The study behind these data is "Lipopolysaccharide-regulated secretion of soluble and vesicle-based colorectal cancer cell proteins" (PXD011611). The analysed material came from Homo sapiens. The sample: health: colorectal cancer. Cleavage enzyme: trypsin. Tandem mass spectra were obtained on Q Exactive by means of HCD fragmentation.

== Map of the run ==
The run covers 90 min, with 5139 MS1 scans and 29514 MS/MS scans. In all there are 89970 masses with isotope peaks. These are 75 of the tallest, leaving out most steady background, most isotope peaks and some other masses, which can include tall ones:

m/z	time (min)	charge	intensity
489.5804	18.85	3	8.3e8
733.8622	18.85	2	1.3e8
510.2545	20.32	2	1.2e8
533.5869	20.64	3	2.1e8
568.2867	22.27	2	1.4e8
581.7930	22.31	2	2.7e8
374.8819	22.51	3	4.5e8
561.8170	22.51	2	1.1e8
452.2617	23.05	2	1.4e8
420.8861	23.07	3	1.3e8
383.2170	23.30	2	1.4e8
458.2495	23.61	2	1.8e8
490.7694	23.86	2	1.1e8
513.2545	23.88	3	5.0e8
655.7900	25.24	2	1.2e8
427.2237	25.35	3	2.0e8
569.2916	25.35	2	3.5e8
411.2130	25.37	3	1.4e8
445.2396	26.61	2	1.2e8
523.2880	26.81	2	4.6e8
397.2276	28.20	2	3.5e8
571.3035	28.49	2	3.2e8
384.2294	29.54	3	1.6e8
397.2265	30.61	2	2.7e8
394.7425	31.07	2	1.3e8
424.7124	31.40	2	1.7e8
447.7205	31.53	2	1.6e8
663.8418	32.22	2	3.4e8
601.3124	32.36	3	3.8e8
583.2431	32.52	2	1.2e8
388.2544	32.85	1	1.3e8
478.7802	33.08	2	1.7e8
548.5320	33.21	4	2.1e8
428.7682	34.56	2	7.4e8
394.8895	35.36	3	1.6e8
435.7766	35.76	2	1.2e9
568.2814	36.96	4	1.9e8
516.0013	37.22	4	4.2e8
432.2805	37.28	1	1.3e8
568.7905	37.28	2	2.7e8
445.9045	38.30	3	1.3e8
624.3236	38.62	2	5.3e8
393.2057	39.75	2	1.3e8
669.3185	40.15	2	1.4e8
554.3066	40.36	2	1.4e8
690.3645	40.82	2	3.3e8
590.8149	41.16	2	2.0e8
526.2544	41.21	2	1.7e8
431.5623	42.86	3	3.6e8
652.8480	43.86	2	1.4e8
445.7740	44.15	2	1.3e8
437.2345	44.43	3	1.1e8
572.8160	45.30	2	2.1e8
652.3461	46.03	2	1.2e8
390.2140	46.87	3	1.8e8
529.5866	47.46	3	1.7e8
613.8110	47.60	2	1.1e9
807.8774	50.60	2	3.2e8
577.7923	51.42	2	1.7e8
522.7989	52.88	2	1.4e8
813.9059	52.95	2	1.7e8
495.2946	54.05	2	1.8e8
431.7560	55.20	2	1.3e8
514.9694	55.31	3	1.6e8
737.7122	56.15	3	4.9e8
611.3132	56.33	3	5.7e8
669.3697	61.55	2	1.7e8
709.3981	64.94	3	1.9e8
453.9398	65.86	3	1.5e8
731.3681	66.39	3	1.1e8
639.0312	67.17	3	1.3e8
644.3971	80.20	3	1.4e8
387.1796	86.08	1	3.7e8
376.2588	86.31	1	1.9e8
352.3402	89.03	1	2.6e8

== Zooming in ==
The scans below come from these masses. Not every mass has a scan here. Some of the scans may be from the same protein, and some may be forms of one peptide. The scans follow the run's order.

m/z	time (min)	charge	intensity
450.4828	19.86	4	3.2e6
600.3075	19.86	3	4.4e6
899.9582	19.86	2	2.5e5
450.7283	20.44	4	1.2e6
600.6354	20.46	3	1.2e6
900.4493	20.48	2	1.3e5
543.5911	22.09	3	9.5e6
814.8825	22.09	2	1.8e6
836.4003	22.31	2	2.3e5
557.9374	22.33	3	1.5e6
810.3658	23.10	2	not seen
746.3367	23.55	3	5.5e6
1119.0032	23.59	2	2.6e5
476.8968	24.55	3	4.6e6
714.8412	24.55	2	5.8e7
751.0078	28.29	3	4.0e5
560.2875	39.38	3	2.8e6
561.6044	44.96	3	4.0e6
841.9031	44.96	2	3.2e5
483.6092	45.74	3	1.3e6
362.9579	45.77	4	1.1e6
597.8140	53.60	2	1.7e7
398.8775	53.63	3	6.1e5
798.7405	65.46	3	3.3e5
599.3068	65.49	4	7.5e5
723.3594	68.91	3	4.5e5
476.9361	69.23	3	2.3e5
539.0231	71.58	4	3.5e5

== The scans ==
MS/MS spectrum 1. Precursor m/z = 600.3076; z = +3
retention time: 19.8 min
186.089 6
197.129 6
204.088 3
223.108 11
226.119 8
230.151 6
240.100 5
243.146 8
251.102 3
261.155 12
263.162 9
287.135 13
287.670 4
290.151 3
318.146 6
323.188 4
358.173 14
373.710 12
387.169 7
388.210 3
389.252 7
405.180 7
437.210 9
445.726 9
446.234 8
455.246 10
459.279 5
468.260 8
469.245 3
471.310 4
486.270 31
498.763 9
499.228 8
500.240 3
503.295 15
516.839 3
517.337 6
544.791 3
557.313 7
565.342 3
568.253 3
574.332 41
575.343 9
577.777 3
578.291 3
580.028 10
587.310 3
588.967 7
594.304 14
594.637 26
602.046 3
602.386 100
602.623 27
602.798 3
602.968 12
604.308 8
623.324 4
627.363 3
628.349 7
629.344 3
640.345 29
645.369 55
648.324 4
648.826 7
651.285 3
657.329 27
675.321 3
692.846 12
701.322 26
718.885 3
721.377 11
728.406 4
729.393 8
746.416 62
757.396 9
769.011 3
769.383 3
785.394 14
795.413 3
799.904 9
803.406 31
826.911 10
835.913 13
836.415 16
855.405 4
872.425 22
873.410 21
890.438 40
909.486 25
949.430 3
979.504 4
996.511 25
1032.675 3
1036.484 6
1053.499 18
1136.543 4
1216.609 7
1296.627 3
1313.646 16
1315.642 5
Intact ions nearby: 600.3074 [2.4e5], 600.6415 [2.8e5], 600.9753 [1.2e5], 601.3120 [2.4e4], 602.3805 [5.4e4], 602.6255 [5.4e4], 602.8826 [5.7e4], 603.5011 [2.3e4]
Best hit: KTGQAPGYSYTAANKNK
Est. probability: 0.99
Marked peaks: y2 (261.155) | y3 (389.252) | y4 (503.295) | y5 (574.332) | y5^2 (287.670) | y6 (645.369) | y6^2 (323.188) | y7 (746.416) | y7^2 (373.710) | y8 (909.486) | y8^2 (455.246) | y9 (996.511) | y9^2 (498.763) | y11 (1216.609) | y12 (1313.646) | y12^2 (657.329) | y13^2 (692.846) | y15^2 (785.394) | y16^2 (835.913) | b2 (230.151) | b5 (486.270) | b7 (640.345) | b8 (803.406) | b9 (890.438) | b9^2 (445.726) | b10 (1053.499) | b11^2 (577.777) | b13 (1296.627) | b13^2 (648.826) | b16^2 (826.911) | y2-18 (243.146) | y5-17 (557.313) | y6-17 (628.349) | y7-18 (728.406) | y7-17 (729.393) | y8-18^2 (446.234) | y12-18^2 (648.324) | b5-18 (468.260) | b5-17 (469.245) | b7-17 (623.324) | b9-18 (872.425) | b9-17 (873.410) | b9-17^2 (437.210) | b10-17 (1036.484) | b11-18 (1136.543) | p-18^3 (594.304) | p-17^3 (594.637) | internal-GQ (186.089) | internal-YS-28 (223.108) | internal-APG (226.119) | internal-YS (251.102) | internal-TGQ (287.135) | internal-PGY (318.146) | internal-TGQA (358.173) | internal-PGYS (405.180) | y16^2 iso1 (836.415)

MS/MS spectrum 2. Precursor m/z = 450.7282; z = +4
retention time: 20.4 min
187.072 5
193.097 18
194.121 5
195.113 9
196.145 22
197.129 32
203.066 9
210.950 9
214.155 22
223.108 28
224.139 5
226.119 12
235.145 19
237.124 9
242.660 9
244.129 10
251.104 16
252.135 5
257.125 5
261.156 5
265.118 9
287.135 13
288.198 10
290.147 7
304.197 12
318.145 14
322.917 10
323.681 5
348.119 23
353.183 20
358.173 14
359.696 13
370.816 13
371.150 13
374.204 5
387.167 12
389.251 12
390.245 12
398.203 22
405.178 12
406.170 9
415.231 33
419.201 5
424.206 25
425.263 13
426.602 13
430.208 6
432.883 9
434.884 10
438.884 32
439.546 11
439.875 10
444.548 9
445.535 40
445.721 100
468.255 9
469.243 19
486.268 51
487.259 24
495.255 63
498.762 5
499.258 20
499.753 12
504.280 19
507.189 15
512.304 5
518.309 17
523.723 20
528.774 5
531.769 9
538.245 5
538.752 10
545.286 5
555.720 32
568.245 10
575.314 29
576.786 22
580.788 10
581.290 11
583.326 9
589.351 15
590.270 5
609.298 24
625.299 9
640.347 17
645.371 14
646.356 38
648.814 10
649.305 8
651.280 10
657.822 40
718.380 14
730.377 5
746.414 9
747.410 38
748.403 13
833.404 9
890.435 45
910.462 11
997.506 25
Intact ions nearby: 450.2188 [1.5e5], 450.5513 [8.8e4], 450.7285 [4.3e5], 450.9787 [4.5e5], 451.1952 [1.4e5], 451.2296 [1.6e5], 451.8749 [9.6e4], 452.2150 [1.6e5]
Compared with scan 1, the neutral mass is about 0.98 Da heavier. Recurring here: that scan's b5, b7, b9, b9^2, b13^2, y2 and y3. Shifted by that mass, divided by the ion's charge: scan 1's y4 to 504.280, y5 to 575.314, y6 to 646.356, y6^2 to 323.681, y7 to 747.410.
Best hit: KTGQAPGYSYTAAN(deam)KNK
Est. probability: 0.98
Marked peaks: y2 (261.156) | y3 (389.251) | y4 (504.280) | y5 (575.314) | y6 (646.356) | y6^2 (323.681) | y7 (747.410) | y7^2 (374.204) | y8 (910.462) | y9 (997.506) | y9^2 (499.258) | y10^2 (580.788) | y11^2 (609.298) | y12^2 (657.822) | y12^3 (438.884) | b4 (415.231) | b5 (486.268) | b6 (583.326) | b7 (640.347) | b9 (890.435) | b9^2 (445.721) | b13^2 (648.814) | y2-17 (244.129) | y4-17 (487.259) | y7-17 (730.377) | y12-17^2 (649.305) | b4-17 (398.203) | b5-18 (468.255) | b5-17 (469.243) | internal-AN(deam) (187.072) | internal-YS-28 (223.108) | internal-APG (226.119) | internal-YT-28 (237.124) | internal-YS (251.104) | internal-GQA (257.125) | internal-YT (265.118) | internal-TGQ (287.135) | internal-PGY (318.145) | internal-N(deam)KN (358.173) | internal-PGYS (405.178) | internal-PGYSY (568.245) | y10^2 iso1 (581.290)

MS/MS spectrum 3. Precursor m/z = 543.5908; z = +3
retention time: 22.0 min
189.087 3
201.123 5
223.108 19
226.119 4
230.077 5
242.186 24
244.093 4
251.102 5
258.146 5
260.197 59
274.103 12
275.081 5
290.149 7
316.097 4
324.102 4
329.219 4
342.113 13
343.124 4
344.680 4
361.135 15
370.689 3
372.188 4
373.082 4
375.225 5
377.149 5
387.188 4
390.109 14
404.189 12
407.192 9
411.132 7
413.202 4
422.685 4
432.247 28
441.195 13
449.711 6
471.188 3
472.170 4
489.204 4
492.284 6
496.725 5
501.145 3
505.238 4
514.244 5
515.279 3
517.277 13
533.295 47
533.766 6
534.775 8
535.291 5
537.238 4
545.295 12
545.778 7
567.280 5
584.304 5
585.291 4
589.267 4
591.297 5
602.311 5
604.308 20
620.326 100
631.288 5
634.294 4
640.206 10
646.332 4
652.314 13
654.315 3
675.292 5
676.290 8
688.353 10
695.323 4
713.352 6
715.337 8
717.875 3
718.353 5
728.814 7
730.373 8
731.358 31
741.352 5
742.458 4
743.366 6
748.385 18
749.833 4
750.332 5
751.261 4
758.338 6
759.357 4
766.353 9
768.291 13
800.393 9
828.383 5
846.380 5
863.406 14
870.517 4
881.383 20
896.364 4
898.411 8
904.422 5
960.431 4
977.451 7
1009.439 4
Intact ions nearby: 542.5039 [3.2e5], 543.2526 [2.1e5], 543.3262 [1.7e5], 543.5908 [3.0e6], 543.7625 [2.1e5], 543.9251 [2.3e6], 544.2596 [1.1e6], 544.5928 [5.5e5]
Best hit: LKSYC(cam)NDQSTGDIK
Est. probability: 0.99
Marked peaks: y2 (260.197) | y3 (375.225) | y4 (432.247) | y5 (533.295) | y6 (620.326) | y7 (748.385) | y8 (863.406) | y9 (977.451) | y13^2 (758.338) | b2 (242.186) | b3 (329.219) | b4 (492.284) | b5 (652.314) | b6 (766.353) | b7 (881.383) | b7^2 (441.195) | b8 (1009.439) | y5-18 (515.279) | y5-18^2 (258.146) | y6-18 (602.311) | y7-18 (730.373) | y7-17 (731.358) | y8-17 (846.380) | y9-17 (960.431) | y13-17^2 (749.833) | b12-18^2 (676.290) | internal-ST (189.087) | internal-SY-28 (223.108) | internal-ND (230.077) | internal-DQ (244.093) | internal-SY (251.102) | internal-TGD (274.103) | internal-C(cam)N (275.081) | internal-YC(cam) (324.102) | internal-STGD (361.135) | internal-TGDI (387.188) | internal-C(cam)ND (390.109) | internal-SYC(cam) (411.132) | y13-17^2 iso1 (750.332)

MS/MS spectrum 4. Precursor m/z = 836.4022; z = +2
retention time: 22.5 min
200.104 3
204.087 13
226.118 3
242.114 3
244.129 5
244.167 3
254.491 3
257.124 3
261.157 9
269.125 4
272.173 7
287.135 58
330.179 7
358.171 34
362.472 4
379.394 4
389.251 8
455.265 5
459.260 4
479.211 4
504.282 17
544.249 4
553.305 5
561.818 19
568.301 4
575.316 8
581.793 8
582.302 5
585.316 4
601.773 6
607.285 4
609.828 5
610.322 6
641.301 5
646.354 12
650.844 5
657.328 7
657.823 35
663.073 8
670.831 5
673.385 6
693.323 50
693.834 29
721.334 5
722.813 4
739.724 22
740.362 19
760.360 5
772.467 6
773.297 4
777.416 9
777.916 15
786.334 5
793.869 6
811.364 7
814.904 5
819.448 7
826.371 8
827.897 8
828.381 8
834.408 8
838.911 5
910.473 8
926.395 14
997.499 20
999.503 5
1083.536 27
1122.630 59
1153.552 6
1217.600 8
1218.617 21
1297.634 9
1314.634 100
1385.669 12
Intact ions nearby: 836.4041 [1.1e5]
Against scan 2, this peptide measures about 128.09 Da lighter. Recurring here: scan 2's y2, y3, y4, y5, y6, y8, y9 and y12^2. Shifted by that mass: scan 2's b4 to 287.135 (b3 here), b5 to 358.171 (b4 here).
Best hit: TGQAPGYSYTAAN(deam)KNK
Est. probability: 0.98
Marked peaks: y2 (261.157) | y3 (389.251) | y4 (504.282) | y5 (575.316) | y6 (646.354) | y8 (910.473) | y9 (997.499) | y11 (1217.600) | y12 (1314.634) | y12^2 (657.823) | y13 (1385.669) | b3 (287.135) | b4 (358.171) | y2-17 (244.129) | b3-18 (269.125) | a4 (330.179) | p-17^2 (827.897) | internal-APG (226.118) | internal-GQA (257.124)

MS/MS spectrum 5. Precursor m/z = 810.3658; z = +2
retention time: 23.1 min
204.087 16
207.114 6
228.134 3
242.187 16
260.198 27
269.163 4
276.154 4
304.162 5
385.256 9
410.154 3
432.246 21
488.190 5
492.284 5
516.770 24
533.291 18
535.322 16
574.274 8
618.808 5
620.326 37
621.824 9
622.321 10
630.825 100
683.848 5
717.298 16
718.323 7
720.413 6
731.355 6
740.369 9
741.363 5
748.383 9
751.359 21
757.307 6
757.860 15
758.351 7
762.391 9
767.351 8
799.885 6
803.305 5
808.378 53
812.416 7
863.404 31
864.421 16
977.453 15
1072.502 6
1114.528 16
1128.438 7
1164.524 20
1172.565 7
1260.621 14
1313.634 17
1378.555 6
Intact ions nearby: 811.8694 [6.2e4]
Against scan 3, this peptide measures about 9.03 Da lighter. Recurring here: that scan's b4, y2, y4, y5, y6, y7, y8 and y9. Moved by the same mass: scan 3's b6 to 757.307.
Best hit: LKSYC(triox)NDQSTGDIK
Est. probability: 0.90
Marked peaks: y2 (260.198) | y4 (432.246) | y5 (533.291) | y6 (620.326) | y7 (748.383) | y8 (863.404) | y9 (977.453) | y10 (1128.438) | y12 (1378.555) | b2 (242.187) | b4 (492.284) | b6 (757.307) | y7-17 (731.355)

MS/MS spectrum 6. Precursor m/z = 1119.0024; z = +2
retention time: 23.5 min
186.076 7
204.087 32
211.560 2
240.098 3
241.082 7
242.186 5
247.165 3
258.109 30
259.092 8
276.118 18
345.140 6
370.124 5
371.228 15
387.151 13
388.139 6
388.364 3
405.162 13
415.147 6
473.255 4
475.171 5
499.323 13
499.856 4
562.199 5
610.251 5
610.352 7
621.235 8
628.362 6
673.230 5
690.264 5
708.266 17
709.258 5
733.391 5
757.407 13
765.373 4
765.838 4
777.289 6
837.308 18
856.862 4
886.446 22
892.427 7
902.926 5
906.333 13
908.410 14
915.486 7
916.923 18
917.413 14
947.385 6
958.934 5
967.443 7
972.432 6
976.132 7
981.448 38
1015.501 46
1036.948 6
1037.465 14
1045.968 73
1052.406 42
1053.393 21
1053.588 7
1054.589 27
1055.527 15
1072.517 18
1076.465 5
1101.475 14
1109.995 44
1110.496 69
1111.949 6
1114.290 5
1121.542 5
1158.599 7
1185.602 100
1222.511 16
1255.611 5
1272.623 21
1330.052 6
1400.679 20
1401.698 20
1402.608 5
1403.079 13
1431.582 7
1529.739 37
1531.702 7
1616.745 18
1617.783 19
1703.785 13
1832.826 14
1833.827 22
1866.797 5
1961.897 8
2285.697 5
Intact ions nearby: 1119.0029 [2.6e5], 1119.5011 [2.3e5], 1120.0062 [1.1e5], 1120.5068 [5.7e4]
Best hit: KLEKEEEEGISQESSEEEQ
Est. probability: 0.99
Marked peaks: y2 (276.118) | y3 (405.162) | y5 (621.235) | y6 (708.266) | y7 (837.308) | y9 (1052.406) | y11 (1222.511) | y16 (1866.797) | b2 (242.186) | b3 (371.228) | b4 (499.323) | b5 (628.362) | b6 (757.407) | b7 (886.446) | b8 (1015.501) | b9 (1072.517) | b10 (1185.602) | b11 (1272.623) | b12 (1400.679) | b13 (1529.739) | b13^2 (765.373) | b14 (1616.745) | b15 (1703.785) | b16 (1832.826) | b16^2 (916.923) | b17 (1961.897) | b17^2 (981.448) | b18^2 (1045.968) | y2-18 (258.109) | y2-17 (259.092) | y3-18 (387.151) | y3-17 (388.139) | y6-18 (690.264) | b5-18 (610.352) | b11-17 (1255.611) | b16-17^2 (908.410) | b17-18^2 (972.432) | b18-18^2 (1036.948) | b18-17^2 (1037.465) | p-18^2 (1109.995) | p-17^2 (1110.496) | internal-SQE (345.140) | b16 iso1 (1833.827)

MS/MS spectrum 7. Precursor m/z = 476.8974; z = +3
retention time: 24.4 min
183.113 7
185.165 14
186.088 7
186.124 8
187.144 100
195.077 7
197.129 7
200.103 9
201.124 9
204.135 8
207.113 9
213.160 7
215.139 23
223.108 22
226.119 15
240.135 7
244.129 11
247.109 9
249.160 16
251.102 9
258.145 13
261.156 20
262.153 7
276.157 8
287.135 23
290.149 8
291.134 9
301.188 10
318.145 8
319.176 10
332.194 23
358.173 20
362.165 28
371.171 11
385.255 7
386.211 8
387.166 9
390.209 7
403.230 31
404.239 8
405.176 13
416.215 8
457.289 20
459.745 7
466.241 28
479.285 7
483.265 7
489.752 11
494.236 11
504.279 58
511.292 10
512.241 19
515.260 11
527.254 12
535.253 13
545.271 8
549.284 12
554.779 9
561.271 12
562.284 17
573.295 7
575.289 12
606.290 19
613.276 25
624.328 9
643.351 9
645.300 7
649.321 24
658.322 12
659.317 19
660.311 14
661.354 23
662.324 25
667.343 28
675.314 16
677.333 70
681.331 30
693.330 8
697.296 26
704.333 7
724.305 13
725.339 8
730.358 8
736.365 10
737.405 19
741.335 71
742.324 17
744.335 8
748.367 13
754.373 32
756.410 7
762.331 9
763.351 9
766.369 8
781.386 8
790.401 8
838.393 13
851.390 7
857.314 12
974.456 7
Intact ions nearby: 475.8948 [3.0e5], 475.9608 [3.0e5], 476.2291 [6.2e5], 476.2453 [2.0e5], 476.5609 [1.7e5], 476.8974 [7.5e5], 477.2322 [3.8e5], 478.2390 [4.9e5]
Against scan 4, this peptide measures about 243.12 Da lighter. Shared peaks include scan 4's b3, b4 and y2. Shifted by that mass: scan 4's y5 to 332.194 (y3 here), y6 to 403.230 (y4 here), y8 to 667.343 (y6 here), y9 to 754.373 (y7 here).
Best hit: TGQAPGYSYTAANK
Est. probability: 0.99
Marked peaks: y2 (261.156) | y3 (332.194) | y4 (403.230) | y5 (504.279) | y6 (667.343) | y7 (754.373) | y9 (974.456) | b3 (287.135) | b4 (358.173) | b7 (675.314) | y2-17 (244.129) | y7-18 (736.365) | y10-18^2 (527.254) | b6-18 (494.236) | b8-18 (744.335) | internal-APG (226.119) | internal-PGY (318.145) | internal-PGYS (405.176)
Likely co-fragmented peptide: GFNKETAAAC(cam)VEK (3+, m/z 475.57): y2 (276.157) | y4 (535.253) | y5 (606.290) | y6 (677.333) | b7 (748.367)

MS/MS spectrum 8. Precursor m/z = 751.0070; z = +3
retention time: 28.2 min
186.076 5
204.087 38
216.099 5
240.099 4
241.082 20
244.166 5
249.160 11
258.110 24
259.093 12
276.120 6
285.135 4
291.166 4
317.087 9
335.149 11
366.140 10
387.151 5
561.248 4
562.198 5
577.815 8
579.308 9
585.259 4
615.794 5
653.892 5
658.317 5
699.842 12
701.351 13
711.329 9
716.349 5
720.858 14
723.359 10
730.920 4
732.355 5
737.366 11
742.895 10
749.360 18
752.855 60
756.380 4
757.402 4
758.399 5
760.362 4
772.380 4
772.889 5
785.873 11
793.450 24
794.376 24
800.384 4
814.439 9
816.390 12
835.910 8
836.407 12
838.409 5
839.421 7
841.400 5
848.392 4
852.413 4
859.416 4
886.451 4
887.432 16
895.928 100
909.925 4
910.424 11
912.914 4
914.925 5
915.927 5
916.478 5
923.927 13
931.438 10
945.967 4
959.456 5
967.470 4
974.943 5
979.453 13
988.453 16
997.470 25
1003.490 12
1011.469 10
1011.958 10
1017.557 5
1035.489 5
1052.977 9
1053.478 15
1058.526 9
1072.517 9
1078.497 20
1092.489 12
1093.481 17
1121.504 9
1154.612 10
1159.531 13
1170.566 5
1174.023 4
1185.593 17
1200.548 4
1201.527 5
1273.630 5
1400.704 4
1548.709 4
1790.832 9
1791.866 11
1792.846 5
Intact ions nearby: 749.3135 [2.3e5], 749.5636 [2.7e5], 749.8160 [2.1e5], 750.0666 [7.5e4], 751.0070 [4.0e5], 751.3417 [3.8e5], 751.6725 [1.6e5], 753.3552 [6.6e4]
Relative to scan 6, this peptide measures about 14.01 Da heavier. The peaks in common include scan 6's b6, b7, b9, b10, b12 and y2. Shifted by that mass, divided by the ion's charge: that scan's b13^2 to 772.380, b16^2 to 923.927, b17^2 to 988.453, b18^2 to 1052.977.
Best hit: KLEKEEEEGISQE(me)SSEEEQ
Est. probability: 0.80
Alternative assignments: KLEKEEEEGISQESSE(me)EEQ (confidence 0.05)
Marked peaks for the first candidate: y2 (276.120) | b6 (757.402) | b7 (886.451) | b9 (1072.517) | b10 (1185.593) | b12 (1400.704) | b13^2 (772.380) | b15^2 (859.416) | b16^2 (923.927) | b17^2 (988.453) | b18^2 (1052.977) | y2-18 (258.110) | y2-17 (259.093) | y3-18 (387.151) | b8-18 (997.470) | b16-18^2 (914.925) | b17-18^2 (979.453) | b18^2 iso1 (1053.478)

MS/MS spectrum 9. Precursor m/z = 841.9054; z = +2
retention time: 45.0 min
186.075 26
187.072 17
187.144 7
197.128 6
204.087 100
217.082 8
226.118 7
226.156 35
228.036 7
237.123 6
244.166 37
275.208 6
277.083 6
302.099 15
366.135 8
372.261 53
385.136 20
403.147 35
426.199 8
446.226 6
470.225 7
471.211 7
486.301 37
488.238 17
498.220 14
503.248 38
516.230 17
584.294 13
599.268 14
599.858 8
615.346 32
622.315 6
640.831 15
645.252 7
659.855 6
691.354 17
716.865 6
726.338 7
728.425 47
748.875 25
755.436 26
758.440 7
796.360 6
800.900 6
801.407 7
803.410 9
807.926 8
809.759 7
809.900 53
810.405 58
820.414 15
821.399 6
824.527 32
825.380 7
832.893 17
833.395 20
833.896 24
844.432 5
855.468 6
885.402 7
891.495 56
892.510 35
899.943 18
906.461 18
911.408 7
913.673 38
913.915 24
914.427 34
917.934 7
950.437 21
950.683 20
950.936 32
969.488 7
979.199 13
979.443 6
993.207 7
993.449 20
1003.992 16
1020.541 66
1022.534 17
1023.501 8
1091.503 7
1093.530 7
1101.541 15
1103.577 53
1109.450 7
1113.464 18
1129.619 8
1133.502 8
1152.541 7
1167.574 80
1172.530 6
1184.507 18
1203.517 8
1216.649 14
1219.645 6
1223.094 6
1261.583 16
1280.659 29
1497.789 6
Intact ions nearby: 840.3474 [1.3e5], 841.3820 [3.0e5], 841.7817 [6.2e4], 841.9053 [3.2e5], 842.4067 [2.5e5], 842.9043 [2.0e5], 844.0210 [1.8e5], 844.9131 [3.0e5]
Best hit: GEDTLM(ox)EYLENPKK
Est. probability: 0.99
Marked peaks: y2 (275.208) | y3 (372.261) | y4 (486.301) | y5 (615.346) | y6 (728.425) | y7 (891.495) | y8 (1020.541) | y9 (1167.574) | y9^2 (584.294) | y10 (1280.659) | y10^2 (640.831) | y11^2 (691.354) | y12^2 (748.875) | b2 (187.072) | b3 (302.099) | b4 (403.147) | b5 (516.230) | y9-64 (1103.577) | b4-18 (385.136) | b5-18 (498.220) | b6-64 (599.268) | b6-18 (645.252) | b10-64 (1133.502) | a5 (488.238) | p-64^2 (809.900) | p-18^2 (832.893) | p-17^2 (833.395) | p-64^2 iso1 (810.405) | p-17^2 iso1 (833.896)

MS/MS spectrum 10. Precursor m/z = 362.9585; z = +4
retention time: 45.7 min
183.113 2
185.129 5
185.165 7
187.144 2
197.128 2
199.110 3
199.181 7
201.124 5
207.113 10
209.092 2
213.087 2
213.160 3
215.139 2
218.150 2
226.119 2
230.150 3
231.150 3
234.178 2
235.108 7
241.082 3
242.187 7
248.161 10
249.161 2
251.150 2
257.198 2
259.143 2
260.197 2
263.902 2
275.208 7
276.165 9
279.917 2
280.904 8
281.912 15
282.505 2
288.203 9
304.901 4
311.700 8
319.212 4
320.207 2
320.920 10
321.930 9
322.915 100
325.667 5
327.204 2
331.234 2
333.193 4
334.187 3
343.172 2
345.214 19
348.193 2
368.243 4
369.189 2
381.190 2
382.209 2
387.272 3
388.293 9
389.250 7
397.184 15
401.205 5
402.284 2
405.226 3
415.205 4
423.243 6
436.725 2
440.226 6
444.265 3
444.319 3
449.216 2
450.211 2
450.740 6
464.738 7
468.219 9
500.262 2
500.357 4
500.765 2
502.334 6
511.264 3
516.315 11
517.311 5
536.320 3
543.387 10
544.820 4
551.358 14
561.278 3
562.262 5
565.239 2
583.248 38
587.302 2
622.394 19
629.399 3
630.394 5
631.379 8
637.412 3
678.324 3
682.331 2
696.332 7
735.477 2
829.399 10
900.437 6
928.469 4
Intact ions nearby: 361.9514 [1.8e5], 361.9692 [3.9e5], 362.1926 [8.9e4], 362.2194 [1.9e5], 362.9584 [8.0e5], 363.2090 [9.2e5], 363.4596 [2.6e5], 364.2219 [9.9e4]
Best hit: EERADLIAYLKK
Est. probability: 0.90
Marked peaks: y2 (275.208) | y3 (388.293) | y4 (551.358) | y5 (622.394) | y5^2 (311.700) | y6 (735.477) | y6^2 (368.243) | y2-18 (257.198) | b2-18 (241.082) | b3-18 (397.184) | b4-18 (468.219) | b4-17^2 (235.108) | b5-18 (583.248) | b6-18 (696.332) | internal-RAD (343.172) | internal-IAY (348.193)
Likely co-fragmented peptide: KDHPFGFVAVPTK (4+, m/z 361.45): y2 (248.161) | y3 (345.214) | b3 (381.190) | b6 (682.331) | b7 (829.399) | b8 (928.469)

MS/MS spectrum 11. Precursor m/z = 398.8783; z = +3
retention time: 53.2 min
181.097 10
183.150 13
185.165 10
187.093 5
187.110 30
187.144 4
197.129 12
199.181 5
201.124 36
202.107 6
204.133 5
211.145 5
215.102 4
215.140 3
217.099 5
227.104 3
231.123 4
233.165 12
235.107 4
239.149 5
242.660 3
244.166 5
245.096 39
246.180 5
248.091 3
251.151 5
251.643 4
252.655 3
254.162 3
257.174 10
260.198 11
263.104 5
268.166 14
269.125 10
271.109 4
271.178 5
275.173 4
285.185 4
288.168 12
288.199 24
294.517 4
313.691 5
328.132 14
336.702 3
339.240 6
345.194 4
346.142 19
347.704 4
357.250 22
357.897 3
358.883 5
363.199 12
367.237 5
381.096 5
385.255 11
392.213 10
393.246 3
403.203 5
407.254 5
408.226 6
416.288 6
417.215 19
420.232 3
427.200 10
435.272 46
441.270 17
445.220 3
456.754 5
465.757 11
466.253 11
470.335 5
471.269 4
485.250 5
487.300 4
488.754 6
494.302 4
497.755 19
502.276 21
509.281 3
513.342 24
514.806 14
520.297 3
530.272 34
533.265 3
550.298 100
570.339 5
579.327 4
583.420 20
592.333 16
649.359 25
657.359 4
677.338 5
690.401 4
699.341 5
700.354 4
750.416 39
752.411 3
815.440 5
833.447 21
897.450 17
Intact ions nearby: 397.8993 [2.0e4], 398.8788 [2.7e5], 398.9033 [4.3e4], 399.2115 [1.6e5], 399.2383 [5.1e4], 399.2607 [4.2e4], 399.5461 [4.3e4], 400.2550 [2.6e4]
Best hit: SIPM(ox)TVDFIR
Est. probability: 0.99
Marked peaks: y2 (288.199) | y3 (435.272) | y4 (550.298) | y5 (649.359) | y6 (750.416) | y7 (897.450) | y8^2 (497.755) | b2 (201.124) | y2-17 (271.178) | y4-17 (533.265) | y7-64 (833.447) | y8-64^2 (465.757) | y8-18^2 (488.754) | b4-18 (427.200) | internal-PM(ox)T-18 (328.132) | internal-PM(ox)T (346.142)

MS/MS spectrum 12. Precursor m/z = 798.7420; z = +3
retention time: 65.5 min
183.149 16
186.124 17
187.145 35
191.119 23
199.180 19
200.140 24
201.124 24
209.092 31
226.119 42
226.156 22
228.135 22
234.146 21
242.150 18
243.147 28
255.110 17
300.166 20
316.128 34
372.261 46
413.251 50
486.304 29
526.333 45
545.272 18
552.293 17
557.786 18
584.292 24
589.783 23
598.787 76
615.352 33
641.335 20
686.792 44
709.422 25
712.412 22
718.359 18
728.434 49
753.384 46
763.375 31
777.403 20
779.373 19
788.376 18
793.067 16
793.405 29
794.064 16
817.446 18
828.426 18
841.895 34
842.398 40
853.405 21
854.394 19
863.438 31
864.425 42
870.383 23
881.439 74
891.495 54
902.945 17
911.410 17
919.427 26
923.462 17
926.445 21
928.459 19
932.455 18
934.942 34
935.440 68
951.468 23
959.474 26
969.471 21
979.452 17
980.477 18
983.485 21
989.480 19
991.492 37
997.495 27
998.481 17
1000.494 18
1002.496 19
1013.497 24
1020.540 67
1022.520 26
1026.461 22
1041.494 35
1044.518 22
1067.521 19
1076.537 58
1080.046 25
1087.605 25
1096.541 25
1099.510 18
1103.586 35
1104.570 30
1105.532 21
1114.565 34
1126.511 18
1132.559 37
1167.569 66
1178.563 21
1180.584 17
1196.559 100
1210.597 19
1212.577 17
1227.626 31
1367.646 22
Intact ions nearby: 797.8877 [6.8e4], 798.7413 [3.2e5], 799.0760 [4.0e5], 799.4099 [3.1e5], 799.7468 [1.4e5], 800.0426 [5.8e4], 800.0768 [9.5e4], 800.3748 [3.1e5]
Compared with scan 9, the neutral mass is about 711.41 Da heavier. Recurring here: that scan's y3, y4, y5, y6, y7, y8, y9 and y9^2. Moved by the same mass: scan 9's b3 to 1013.497 (b9 here), b4 to 1114.565 (b10 here), b5 to 1227.626 (b11 here).
Best hit: NKGIIWGEDTLM(ox)EYLENPKK
Est. probability: 0.99
Marked peaks: y3 (372.261) | y4 (486.304) | y5 (615.352) | y6 (728.434) | y7 (891.495) | y8 (1020.540) | y9 (1167.569) | y9^2 (584.292) | y14^2 (841.895) | y15^2 (934.942) | y16^2 (991.492) | y18^2 (1076.537) | b2 (243.147) | b3 (300.166) | b4 (413.251) | b5 (526.333) | b6 (712.412) | b9 (1013.497) | b10 (1114.565) | b10^2 (557.786) | b11 (1227.626) | y9-64^2 (552.293) | y15-64^2 (902.945) | y15-17^2 (926.445) | y18-18^2 (1067.521) | b2-17 (226.119) | b8-17 (881.439) | b10-18 (1096.541) | b11-17 (1210.597) | p-64^3 (777.403) | p-17^3 (793.067) | p-17^3 iso1 (793.405) | y14^2 iso1 (842.398) | y15^2 iso1 (935.440)

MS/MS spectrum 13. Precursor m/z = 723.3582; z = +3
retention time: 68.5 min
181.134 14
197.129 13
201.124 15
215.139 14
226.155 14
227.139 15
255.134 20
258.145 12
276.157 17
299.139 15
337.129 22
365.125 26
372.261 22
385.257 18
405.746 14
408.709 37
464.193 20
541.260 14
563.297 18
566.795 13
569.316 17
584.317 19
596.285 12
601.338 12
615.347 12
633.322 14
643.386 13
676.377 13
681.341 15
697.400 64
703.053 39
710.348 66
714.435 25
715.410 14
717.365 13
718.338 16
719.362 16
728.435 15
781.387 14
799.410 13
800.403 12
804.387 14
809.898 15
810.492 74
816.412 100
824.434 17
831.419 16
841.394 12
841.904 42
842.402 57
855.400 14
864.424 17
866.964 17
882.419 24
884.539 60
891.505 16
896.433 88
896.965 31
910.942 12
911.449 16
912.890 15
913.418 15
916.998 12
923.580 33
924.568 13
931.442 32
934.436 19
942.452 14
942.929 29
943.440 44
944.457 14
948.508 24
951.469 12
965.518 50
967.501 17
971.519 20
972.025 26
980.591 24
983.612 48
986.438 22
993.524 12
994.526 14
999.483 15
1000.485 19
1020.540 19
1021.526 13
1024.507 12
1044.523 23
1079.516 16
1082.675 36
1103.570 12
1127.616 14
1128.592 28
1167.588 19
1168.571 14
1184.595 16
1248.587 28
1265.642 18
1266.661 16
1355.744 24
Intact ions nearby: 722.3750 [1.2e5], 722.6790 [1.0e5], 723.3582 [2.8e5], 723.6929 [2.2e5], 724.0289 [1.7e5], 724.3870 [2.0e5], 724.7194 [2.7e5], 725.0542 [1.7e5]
Best hit: GIIW(ox)GEDTLM(ox)EYLENPKK
Est. probability: 0.40
Marked peaks: y3 (372.261) | y5 (615.347) | y6 (728.435) | y7 (891.505) | y8 (1020.540) | y9 (1167.588) | y14^2 (841.904) | y15^2 (942.929) | y16^2 (999.483) | y9-64 (1103.570) | y13-18^2 (804.387) | y15-64^2 (910.942) | y15-17^2 (934.436) | p-18^3 (717.365) | y14^2 iso1 (842.402) | y15-64^2 iso1 (911.449)

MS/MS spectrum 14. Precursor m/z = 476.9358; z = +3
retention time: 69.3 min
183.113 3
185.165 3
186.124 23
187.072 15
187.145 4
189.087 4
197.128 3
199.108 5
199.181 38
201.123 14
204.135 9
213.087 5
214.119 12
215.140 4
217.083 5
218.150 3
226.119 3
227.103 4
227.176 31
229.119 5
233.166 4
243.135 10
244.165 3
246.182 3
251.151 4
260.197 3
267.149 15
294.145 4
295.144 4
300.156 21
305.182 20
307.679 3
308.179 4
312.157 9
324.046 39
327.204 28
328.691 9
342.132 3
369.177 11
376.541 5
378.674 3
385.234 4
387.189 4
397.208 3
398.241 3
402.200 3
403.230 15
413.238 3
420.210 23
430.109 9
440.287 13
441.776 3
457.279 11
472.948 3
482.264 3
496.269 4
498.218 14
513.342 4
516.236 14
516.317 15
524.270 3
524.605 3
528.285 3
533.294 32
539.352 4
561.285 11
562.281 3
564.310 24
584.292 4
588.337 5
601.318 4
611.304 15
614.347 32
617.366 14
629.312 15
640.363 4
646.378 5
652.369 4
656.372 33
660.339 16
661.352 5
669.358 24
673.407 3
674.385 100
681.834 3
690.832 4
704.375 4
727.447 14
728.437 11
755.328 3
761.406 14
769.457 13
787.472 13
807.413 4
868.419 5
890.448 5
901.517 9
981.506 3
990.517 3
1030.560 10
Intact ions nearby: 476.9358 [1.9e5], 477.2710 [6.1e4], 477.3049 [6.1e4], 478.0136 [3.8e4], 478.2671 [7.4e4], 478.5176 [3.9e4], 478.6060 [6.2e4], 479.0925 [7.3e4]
Best hit: NVLIVEDIIDTGK
Est. probability: 0.99
Marked peaks: y2 (204.135) | y3 (305.182) | y4 (420.210) | y5 (533.294) | y5^2 (267.149) | y6 (646.378) | y7 (761.406) | y8 (890.448) | b2 (214.119) | b3 (327.204) | b4 (440.287) | b5 (539.352) | y4-18 (402.200) | a2 (186.124)

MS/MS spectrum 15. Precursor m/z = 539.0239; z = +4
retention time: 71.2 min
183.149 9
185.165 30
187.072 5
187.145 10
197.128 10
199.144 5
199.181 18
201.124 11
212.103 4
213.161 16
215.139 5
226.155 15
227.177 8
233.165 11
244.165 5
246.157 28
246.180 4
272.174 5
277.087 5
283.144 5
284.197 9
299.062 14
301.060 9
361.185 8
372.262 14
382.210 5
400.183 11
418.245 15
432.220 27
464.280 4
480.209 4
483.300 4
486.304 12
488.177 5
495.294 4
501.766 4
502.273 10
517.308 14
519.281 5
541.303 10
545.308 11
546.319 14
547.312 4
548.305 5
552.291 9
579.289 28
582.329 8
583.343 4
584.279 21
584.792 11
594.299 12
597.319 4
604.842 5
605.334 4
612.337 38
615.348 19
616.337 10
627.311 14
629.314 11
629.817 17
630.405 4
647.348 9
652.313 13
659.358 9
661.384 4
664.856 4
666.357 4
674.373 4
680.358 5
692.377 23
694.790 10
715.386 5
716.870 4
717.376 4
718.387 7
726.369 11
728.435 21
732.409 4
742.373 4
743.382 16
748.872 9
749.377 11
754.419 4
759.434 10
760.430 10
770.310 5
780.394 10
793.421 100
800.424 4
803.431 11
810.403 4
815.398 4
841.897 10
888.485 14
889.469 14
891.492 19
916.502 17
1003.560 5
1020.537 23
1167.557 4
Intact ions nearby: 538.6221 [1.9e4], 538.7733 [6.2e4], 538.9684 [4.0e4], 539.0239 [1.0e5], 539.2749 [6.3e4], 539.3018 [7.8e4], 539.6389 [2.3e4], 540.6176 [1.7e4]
Best hit: GIIWGEDTLM(ox)EYLENPKK via the M+1 peak
Est. probability: 0.98
Marked peaks: y3 (372.262) | y4 (486.304) | y5 (615.348) | y6 (728.435) | y7 (891.492) | y8 (1020.537) | y9 (1167.557) | y9^2 (584.279) | y12^2 (748.872) | y14^2 (841.897) | b3 (284.197) | y8-18^2 (501.766) | y9-64^2 (552.291) | y12-64^2 (716.870) | y8-18^2 iso1 (502.273) | y12-64^2 iso1 (717.376) | y12^2 iso1 (749.377)

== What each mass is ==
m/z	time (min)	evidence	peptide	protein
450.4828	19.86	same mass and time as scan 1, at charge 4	KTGQAPGYSYTAANKNK	CYCS
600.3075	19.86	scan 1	KTGQAPGYSYTAANKNK	CYCS
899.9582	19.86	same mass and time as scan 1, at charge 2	KTGQAPGYSYTAANKNK	CYCS
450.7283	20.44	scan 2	KTGQAPGYSYTAAN(deam)KNK	CYCS
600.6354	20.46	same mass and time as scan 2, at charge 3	KTGQAPGYSYTAAN(deam)KNK	CYCS
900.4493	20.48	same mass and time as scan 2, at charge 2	KTGQAPGYSYTAAN(deam)KNK	CYCS
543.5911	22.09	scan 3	LKSYC(cam)NDQSTGDIK	HPRT1
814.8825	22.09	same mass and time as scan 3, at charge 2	LKSYC(cam)NDQSTGDIK	HPRT1
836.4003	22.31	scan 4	TGQAPGYSYTAAN(deam)KNK	CYCS
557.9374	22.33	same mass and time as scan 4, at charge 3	TGQAPGYSYTAAN(deam)KNK	CYCS
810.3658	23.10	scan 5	LKSYC(triox)NDQSTGDIK	HPRT1
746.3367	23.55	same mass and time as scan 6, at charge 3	KLEKEEEEGISQESSEEEQ	HMGA1
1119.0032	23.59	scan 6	KLEKEEEEGISQESSEEEQ	HMGA1
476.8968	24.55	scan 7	TGQAPGYSYTAANK	CYCS
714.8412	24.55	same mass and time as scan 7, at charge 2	TGQAPGYSYTAANK	CYCS
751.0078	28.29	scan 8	KLEKEEEEGISQE(me)SSEEEQ (site uncertain)	HMGA1
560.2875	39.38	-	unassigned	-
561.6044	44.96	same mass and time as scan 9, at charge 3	GEDTLM(ox)EYLENPKK	CYCS
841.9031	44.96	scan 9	GEDTLM(ox)EYLENPKK	CYCS
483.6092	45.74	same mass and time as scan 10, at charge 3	EERADLIAYLKK	CYCS
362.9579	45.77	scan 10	EERADLIAYLKK	CYCS
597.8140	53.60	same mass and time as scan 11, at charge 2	SIPM(ox)TVDFIR	HPRT1
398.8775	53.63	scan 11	SIPM(ox)TVDFIR	HPRT1
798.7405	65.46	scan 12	NKGIIWGEDTLM(ox)EYLENPKK	CYCS
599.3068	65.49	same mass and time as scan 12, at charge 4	NKGIIWGEDTLM(ox)EYLENPKK	CYCS
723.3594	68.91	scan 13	GIIW(ox)GEDTLM(ox)EYLENPKK (only a guess)	CYCS, if the peptide is right
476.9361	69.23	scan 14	NVLIVEDIIDTGK	HPRT1
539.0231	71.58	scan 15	GIIWGEDTLM(ox)EYLENPKK via the M+1 peak	CYCS

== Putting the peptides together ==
- Scans 1, 2, 4, 7, 9, 10, 12 and 15: 7 peptides of Cytochrome c (CYCS, P99999). These scans cover residues 40-74 and 90-101 of its 105 residues. Scan 13 may belong here too.
- Scans 3, 5, 11 and 14: 3 peptides of Hypoxanthine-guanine phosphoribosyltransferase (HPRT1, P00492). These scans cover residues 92-115 and 129-141 of its 218 residues.